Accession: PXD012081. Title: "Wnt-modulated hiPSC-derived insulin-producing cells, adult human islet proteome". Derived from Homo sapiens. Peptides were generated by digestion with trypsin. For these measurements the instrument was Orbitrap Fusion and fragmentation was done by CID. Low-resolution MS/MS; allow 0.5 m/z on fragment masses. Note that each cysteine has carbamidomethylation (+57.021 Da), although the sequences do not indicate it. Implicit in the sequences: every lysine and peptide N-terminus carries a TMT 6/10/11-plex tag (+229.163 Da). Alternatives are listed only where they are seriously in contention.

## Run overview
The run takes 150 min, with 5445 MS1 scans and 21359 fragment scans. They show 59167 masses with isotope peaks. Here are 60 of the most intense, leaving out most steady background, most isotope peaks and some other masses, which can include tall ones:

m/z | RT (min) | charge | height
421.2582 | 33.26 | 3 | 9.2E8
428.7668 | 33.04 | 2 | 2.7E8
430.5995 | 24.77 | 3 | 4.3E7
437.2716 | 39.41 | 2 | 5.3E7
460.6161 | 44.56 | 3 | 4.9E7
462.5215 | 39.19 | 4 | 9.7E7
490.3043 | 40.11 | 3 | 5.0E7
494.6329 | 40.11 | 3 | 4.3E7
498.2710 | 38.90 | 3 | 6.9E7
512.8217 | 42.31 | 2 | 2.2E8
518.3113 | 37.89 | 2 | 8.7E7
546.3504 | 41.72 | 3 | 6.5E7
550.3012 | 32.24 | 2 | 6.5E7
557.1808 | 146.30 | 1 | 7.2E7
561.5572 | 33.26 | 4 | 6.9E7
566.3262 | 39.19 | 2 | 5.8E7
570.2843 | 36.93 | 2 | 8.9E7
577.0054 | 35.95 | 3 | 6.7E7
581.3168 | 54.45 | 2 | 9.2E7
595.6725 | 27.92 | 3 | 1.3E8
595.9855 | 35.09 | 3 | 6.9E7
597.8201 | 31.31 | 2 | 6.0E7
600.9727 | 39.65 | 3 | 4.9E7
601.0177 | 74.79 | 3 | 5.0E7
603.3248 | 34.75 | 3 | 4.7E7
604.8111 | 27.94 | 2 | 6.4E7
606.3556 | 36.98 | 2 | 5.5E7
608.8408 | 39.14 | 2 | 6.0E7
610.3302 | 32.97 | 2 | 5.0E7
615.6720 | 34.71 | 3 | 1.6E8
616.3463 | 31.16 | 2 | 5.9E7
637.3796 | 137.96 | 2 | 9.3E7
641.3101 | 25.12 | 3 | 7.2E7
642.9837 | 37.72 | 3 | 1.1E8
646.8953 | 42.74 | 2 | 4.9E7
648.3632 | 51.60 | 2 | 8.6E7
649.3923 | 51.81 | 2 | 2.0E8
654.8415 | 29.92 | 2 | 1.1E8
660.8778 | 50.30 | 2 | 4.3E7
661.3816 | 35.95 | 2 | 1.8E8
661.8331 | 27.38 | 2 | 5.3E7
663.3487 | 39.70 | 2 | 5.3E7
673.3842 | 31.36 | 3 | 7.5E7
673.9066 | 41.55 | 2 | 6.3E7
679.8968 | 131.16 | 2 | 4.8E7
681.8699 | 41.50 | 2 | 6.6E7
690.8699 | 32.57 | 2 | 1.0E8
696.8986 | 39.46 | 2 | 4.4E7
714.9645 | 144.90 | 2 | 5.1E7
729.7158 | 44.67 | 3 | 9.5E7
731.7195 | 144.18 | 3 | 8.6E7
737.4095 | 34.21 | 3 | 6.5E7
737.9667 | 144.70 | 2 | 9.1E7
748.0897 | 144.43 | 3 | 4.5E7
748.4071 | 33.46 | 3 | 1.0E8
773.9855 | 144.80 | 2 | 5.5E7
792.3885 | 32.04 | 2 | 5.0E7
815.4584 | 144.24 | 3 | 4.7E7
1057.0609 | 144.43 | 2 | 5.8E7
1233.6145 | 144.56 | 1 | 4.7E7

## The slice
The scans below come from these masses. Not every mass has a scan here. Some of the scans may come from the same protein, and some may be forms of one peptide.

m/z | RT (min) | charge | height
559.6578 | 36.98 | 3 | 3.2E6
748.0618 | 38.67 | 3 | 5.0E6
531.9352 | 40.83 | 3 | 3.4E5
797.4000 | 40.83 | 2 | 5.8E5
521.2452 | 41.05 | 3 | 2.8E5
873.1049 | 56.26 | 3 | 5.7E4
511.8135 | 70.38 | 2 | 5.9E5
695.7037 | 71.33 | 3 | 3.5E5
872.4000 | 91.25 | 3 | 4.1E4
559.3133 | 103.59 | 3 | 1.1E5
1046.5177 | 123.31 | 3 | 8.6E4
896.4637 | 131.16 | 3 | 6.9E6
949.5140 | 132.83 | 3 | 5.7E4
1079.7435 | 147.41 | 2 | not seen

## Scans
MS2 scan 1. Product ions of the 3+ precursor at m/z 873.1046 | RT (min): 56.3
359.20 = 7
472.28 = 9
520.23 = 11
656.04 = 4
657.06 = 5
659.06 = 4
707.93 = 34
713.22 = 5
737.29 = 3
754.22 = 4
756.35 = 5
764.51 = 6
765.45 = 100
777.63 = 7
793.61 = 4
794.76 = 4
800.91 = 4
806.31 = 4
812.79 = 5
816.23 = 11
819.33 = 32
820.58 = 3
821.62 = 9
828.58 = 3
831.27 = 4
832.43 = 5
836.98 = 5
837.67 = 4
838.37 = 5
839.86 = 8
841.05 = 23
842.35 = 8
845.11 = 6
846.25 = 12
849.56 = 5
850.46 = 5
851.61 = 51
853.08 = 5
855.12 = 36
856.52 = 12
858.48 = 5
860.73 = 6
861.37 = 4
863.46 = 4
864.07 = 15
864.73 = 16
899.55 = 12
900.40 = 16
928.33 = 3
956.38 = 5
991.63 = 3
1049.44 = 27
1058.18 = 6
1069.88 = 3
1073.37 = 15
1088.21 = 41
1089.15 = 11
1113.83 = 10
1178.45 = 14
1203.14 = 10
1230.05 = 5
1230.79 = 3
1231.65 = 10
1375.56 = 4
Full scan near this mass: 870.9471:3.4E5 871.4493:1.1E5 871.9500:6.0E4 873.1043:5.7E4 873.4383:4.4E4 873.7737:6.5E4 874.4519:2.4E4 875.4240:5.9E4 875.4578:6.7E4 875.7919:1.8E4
Putative IDs: {"ELPTSQKGDDGPDIADEESR": "almost certain"}
Protein: Histone-lysine N-methyltransferase 2D (KMT2D, O14686)
Assigned peaks: 765.45 b10(2+), 707.93 b9(2+), 819.33 y7, 1049.44 b16(2+), 900.40 b13(2+), 1073.37 y18(2+), 1178.45 b18(2+), 520.23 y4, 1113.83 b17(2+), 472.28 b2, 842.35 b12(2+), 359.20 b1, 956.38 b14(2+), 1375.56 y13

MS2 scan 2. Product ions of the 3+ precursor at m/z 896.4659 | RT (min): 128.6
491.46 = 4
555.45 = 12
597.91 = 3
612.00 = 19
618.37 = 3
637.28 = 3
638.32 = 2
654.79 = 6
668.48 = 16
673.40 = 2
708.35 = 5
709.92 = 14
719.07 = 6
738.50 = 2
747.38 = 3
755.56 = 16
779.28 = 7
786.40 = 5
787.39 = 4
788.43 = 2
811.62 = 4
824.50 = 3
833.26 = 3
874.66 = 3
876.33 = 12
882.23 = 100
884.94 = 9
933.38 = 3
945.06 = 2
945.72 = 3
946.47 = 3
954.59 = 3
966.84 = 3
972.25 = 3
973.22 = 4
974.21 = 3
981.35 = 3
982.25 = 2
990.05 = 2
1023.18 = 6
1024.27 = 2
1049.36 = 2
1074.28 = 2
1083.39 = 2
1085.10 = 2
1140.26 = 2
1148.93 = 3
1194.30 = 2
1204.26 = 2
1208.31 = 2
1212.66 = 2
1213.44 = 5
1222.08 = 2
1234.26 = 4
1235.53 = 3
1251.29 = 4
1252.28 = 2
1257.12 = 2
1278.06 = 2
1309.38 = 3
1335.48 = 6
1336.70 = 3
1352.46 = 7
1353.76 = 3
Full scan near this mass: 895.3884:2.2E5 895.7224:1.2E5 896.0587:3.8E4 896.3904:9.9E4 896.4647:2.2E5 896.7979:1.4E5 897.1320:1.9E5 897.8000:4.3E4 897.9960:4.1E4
Putative IDs: none found

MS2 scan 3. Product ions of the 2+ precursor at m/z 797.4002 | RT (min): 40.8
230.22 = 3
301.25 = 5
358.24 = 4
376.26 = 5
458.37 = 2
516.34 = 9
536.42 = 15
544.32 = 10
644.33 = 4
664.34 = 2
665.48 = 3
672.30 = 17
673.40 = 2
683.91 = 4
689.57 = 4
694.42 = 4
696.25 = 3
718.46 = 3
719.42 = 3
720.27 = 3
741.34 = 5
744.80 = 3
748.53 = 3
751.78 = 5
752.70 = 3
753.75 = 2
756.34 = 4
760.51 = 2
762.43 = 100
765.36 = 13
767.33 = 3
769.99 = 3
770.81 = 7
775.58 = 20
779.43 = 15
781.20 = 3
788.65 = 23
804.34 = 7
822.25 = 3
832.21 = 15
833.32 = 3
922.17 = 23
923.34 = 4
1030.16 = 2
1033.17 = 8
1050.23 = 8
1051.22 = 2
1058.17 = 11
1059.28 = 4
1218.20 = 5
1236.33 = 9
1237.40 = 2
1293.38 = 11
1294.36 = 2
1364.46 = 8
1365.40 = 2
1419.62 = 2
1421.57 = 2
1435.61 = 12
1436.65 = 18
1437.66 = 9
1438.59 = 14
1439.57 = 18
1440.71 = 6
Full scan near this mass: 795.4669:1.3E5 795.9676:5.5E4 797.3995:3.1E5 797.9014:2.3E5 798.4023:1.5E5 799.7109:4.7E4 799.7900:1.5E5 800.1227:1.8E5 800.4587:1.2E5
Putative IDs: {"AGWQCPECK": "almost certain"}
Protein: Histone-lysine N-methyltransferase 2D (KMT2D, O14686) (or a close relative)
Assigned peaks: 762.43 y4, 922.17 y5, 672.30 b4, 536.42 y2, 832.21 b5, 1058.17 b7, 1293.38 y8, 544.32 b3, 1236.33 y7, 1050.23 y6, 376.26 y1, 923.34 y5+i, 1059.28 b7+i, 833.32 b5+i, 1237.40 y7+i, 673.40 b4+i, 1294.36 y8+i, 1051.22 y6+i

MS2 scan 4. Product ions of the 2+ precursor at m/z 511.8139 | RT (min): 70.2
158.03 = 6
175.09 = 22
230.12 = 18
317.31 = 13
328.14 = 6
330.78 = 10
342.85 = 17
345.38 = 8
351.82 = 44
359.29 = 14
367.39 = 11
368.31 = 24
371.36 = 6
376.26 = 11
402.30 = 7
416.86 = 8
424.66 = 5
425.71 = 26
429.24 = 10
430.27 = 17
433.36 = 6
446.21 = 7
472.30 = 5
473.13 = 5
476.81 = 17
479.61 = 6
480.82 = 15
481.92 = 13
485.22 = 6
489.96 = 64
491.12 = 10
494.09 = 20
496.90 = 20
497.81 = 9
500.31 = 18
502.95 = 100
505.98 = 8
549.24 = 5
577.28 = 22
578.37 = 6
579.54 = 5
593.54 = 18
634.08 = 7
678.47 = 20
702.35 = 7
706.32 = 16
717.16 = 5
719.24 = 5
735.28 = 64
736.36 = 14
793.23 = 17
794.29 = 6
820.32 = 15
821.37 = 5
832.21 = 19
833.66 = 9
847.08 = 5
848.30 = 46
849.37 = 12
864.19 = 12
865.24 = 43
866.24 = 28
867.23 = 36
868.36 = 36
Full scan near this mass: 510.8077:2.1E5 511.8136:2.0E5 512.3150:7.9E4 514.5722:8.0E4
Putative IDs: {"SLFTGLR": "almost certain"}
Protein: Dual oxidase 2 (DUOX2, Q9NRD8) (or a close relative)
Assigned peaks: 502.95 parent-H2O(2+), 735.28 b5, 848.30 b6, 175.09 y1, 577.28 b3, 678.47 b4, 593.54 y5, 430.27 b2, 706.32 y6, 736.36 b5+i, 317.31 b1, 849.37 b6+i, 429.24 y4-NH3, 446.21 y4, 402.30 a2, 328.14 y3-NH3, 578.37 b3+i, 158.03 y1-NH3, 549.24 a3

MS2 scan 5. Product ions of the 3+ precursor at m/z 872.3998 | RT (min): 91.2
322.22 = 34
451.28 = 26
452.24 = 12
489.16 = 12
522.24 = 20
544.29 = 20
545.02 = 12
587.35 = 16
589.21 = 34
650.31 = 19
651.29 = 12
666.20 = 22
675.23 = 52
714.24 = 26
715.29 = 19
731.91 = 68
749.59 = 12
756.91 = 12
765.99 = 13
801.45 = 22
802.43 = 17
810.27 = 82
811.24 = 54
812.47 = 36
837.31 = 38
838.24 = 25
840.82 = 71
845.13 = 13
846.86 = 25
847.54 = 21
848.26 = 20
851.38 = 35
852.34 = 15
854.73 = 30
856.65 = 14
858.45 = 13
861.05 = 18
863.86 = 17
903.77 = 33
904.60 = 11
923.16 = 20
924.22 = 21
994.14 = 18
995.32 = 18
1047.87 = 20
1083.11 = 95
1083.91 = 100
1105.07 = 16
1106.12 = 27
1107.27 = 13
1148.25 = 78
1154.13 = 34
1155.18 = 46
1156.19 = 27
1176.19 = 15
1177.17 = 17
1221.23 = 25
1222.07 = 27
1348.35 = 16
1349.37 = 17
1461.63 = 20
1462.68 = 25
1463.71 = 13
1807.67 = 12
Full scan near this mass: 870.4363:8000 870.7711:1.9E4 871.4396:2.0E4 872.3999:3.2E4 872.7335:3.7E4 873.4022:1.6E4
Putative IDs: {"ATGQQCTEAGDICAICQAEFR": "almost certain"}
Protein: E3 ubiquitin-protein ligase RNFT2 (RNFT2, Q96EX2)
Assigned peaks: 1083.11 b18(2+), 810.27 y6, 811.24 y6+i, 675.23 b11(2+), 322.22 y2, 903.77 b15(2+), 451.28 y3, 1221.23 b20(2+), 846.86 b14(2+), 1461.63 b12, 1047.87 b17(2+), 522.24 y4, 650.31 y5, 587.35 b4, 858.45 b6-NH3

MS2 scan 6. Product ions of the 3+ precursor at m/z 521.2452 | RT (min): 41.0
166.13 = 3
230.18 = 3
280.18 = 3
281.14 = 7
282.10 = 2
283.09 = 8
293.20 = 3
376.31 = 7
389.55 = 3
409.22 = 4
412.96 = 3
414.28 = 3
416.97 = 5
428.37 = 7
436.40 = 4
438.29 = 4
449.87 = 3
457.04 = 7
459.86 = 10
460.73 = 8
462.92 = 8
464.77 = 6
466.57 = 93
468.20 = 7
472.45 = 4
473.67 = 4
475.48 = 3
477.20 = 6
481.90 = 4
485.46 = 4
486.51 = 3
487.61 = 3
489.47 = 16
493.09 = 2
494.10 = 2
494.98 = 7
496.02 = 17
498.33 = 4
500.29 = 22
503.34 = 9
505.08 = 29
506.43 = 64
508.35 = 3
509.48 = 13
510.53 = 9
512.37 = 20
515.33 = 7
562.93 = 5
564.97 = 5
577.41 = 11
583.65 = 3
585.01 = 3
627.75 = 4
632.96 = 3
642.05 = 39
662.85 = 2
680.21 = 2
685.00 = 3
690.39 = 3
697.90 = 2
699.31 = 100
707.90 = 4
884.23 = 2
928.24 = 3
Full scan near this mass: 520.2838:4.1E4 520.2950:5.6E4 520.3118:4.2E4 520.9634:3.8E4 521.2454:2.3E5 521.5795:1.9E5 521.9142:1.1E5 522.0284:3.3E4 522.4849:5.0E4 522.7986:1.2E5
Putative IDs: {"AHFMHHYENF": "highly likely"}
Protein: Dual oxidase 2 (DUOX2, Q9NRD8)
Assigned peaks: 699.31 b9(2+), 466.57 b9(3+), 642.05 b8(2+), 496.02 b6(2+), 489.47 y7(2+), 577.41 b7(2+), 562.93 y8(2+), 438.29 b2, 409.22 y3, 280.18 y2, 166.13 y1

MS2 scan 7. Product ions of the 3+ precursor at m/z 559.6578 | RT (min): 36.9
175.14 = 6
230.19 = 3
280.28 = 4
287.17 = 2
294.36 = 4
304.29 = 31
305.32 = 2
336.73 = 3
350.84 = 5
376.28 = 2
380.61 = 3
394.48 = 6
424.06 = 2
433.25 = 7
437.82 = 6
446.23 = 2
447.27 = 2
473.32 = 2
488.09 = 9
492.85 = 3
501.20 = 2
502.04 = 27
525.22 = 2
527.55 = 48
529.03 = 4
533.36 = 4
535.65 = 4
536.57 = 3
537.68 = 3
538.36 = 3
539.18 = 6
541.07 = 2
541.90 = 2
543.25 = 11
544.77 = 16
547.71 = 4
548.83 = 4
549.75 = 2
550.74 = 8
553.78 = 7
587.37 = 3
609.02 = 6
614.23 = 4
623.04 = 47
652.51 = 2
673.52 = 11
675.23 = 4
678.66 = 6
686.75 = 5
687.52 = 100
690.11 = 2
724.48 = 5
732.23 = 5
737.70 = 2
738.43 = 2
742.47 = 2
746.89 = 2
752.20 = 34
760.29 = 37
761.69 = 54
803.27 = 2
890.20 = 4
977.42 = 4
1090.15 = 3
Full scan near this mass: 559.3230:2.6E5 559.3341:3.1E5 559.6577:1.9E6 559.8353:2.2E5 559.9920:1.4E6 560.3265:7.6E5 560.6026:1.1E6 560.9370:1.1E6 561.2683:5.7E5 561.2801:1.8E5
Putative IDs: {"KLSSQLEEER": "almost certain"}
Protein: CTTNBP2 N-terminal-like protein (CTTNBP2NL, Q9P2B4)
Assigned peaks: 687.52 b8(2+), 623.04 b7(2+), 752.20 b9(2+), 304.29 y2, 502.04 b5(2+), 433.25 y3, 175.14 y1, 977.42 y8, 675.23 y5, 587.37 b1

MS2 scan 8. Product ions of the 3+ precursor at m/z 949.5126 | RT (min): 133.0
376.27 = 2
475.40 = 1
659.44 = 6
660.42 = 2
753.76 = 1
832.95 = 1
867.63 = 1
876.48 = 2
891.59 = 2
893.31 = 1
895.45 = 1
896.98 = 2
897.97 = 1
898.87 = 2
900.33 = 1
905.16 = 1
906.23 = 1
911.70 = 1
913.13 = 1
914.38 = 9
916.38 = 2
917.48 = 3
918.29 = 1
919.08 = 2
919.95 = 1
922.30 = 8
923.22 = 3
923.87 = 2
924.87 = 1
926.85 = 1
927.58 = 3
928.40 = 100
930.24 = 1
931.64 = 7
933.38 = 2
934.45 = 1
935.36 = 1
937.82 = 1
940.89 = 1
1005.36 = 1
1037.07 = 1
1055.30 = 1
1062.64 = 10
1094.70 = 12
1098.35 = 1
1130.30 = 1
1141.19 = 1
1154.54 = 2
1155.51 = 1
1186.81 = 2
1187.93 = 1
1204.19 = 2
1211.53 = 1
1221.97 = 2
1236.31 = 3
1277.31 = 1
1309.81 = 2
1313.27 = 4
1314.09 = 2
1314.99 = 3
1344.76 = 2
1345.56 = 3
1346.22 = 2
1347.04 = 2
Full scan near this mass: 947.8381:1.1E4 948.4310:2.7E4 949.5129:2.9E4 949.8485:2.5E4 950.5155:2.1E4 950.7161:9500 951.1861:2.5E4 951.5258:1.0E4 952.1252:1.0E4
Putative IDs: {"STM[Oxidation]MTQEQIQKEYDALVK": "about even", "STMM[Oxidation]TQEQIQKEYDALVK": "about even"}
These differ only in where the modification sits.
Protein: Unconventional myosin-VI (MYO6, Q9UM54)
Assigned peaks, assuming the first: 1094.70 b14(2+), 659.44 y4, 1236.31 b17(2+), 376.27 y1, 1186.81 b16(2+), 660.42 y4+i, 896.98 y11(2+)

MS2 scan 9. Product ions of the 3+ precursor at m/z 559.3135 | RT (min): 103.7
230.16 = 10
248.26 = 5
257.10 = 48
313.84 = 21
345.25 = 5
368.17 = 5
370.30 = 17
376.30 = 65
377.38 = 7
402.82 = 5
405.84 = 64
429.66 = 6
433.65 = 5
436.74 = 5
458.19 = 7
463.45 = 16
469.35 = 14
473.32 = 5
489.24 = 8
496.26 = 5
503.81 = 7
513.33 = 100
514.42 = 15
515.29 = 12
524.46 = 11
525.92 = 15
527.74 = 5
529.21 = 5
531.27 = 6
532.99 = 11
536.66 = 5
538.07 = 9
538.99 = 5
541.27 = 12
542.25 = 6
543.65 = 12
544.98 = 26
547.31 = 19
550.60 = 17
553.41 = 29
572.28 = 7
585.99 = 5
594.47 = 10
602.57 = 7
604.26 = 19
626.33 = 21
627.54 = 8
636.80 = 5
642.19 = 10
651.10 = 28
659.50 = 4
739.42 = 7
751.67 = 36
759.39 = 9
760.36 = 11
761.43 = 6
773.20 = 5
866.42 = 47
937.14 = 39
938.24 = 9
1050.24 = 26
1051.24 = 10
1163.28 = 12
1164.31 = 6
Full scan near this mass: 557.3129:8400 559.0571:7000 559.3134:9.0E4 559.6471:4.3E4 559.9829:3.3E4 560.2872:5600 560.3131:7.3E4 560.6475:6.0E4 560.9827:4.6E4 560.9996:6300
Putative IDs: {"DGMAFN[Deamidated]ALIHK": "almost certain"}
Protein: Spectrin beta chain, non-erythrocytic 1 (SPTBN1, Q01082)
Assigned peaks: 513.33 y2, 376.30 y1 or b5(2+), 405.84 y5(2+), 257.10 y2(2+), 866.42 b6, 937.14 b7, 553.41 parent-H2O(3+), 651.10 b10(2+), 313.84 y3(2+), 626.33 y3, 604.26 b4, 370.30 y4(2+), 463.45 y6(2+), 525.92 b8(2+), 514.42 y2+i, 469.35 b7(2+), 938.24 b7+i, 572.28 y8(2+), 739.42 y4, 536.66 y7(2+), 345.25 b1, 433.65 b6(2+), 496.26 y2-NH3

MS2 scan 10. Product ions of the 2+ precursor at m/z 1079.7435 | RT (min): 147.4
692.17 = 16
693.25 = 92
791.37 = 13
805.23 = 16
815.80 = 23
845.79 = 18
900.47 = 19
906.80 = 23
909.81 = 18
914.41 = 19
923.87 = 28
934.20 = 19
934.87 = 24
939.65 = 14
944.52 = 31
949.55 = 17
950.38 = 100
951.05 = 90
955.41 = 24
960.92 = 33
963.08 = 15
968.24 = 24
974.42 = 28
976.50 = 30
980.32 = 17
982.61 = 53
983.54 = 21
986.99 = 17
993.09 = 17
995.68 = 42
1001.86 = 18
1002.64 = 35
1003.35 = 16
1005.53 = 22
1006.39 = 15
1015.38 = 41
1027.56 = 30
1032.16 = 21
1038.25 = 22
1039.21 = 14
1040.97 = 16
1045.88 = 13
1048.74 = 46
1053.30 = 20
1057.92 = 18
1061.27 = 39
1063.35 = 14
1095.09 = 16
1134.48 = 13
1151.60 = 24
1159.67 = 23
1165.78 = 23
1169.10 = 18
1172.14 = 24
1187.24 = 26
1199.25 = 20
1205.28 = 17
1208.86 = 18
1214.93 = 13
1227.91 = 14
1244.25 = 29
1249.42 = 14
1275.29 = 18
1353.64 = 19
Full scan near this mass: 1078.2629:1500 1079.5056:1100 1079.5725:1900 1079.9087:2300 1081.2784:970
Putative IDs: none found

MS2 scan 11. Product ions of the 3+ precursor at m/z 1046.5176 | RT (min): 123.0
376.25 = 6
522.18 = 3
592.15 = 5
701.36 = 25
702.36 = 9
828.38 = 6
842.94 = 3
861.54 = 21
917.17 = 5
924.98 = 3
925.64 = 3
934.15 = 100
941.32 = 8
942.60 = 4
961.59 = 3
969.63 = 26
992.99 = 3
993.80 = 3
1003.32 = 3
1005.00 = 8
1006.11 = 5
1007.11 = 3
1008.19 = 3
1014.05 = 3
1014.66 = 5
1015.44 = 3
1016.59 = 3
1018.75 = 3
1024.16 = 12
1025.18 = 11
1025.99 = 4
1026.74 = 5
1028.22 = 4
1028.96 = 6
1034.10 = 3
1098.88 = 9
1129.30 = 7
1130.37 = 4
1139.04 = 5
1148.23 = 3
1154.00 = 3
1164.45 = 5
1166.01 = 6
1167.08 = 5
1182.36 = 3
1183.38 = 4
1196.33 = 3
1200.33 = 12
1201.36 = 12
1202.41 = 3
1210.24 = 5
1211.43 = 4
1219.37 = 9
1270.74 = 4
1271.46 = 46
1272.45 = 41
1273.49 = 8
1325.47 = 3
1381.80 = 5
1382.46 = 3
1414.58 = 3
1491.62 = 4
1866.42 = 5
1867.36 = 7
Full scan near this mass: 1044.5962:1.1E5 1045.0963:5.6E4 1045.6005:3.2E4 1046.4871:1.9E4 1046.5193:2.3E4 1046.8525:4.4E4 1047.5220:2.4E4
Putative IDs: {"IIEENITSAAPSNDQDGEYCPEVK": "almost certain"}
Protein: SRSF protein kinase 2 (SRPK2, P78362)
Assigned peaks: 934.15 y14(2+), 1271.46 b10, 1272.45 b10+i, 969.63 y15(2+), 701.36 y4, 861.54 y5, 1200.33 b9, 1024.16 y6, 1201.36 b9+i, 702.36 y4+i, 1219.37 b20(2+), 1098.88 y18(2+), 941.32 b6, 1005.00 y16(2+), 1129.30 b8, 828.38 b5, 376.25 y1, 1139.04 b19(2+), 1183.38 b9-NH3, 1130.37 b8+i, 992.99 b17(2+), 1182.36 b9-H2O, 1325.47 y9, 842.94 b14(2+)

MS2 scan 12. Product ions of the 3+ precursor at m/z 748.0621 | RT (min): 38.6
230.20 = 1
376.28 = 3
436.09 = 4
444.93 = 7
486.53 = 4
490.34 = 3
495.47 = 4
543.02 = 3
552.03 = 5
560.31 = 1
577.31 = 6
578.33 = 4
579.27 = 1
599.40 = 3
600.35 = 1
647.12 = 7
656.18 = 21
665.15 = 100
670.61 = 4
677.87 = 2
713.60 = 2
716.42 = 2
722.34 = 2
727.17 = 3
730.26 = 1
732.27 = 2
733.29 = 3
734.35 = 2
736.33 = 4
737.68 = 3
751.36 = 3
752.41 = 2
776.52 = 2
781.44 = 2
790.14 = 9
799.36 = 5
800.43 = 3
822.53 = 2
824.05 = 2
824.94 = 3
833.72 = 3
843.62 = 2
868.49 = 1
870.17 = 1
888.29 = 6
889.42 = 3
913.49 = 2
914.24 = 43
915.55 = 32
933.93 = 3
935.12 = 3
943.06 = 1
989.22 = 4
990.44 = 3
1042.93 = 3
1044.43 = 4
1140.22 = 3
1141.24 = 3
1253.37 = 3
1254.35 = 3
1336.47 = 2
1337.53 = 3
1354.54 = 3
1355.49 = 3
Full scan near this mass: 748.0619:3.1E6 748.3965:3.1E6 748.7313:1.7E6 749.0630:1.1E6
Putative IDs: {"QQIAEDPELTHSSSNK": "almost certain"}
Protein: Ras-related protein Rab-23 (RAB23, Q9ULC3)
Assigned peaks: 665.15 y10(2+), 914.24 b6, 656.18 y10-H2O(2+) or y10-NH3(2+), 790.14 b12(2+), 888.29 y6, 577.31 y3, 552.03 y8(2+), 799.36 b5, 490.34 y2, 751.36 y5, 800.43 b5+i, 889.42 y6+i, 599.40 b3, 1354.54 b10, 733.29 y5-H2O, 722.34 y11(2+), 752.41 y5+i, 600.35 b3+i

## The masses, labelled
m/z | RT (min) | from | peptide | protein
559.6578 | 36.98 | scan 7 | KLSSQLEEER | CTTNBP2NL
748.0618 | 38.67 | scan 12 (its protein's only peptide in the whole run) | QQIAEDPELTHSSSNK | RAB23 (rests on one peptide)
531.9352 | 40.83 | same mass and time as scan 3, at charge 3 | AGWQCPECK | KMT2D (or a close relative)
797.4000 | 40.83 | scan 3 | AGWQCPECK | KMT2D (or a close relative)
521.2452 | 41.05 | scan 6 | AHFMHHYENF | DUOX2
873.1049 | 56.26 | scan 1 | ELPTSQKGDDGPDIADEESR | KMT2D
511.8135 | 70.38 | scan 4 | SLFTGLR | DUOX2 (or a close relative)
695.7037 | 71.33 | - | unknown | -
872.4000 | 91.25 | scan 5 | ATGQQCTEAGDICAICQAEFR | RNFT2
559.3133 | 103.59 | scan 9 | DGMAFN[Deamidated]ALIHK | SPTBN1
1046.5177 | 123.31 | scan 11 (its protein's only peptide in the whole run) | IIEENITSAAPSNDQDGEYCPEVK | SRPK2 (rests on one peptide)
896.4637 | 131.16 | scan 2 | unknown | -
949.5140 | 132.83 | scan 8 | STM[Oxidation]MTQEQIQKEYDALVK (site uncertain) | MYO6
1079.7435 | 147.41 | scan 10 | unknown | -

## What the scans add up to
- Scans 1 and 3: 2 peptides of Histone-lysine N-methyltransferase 2D (KMT2D, O14686). These scans cover residues 266-274 and 1816-1835 of its 5537 residues. 1 of the peptides could also come from a close relative.
- Scans 4 and 6: 2 peptides of Dual oxidase 2 (DUOX2, Q9NRD8). These scans cover residues 1479-1485 and 1539-1548 of its 1548 residues. 1 of the peptides could also come from a close relative.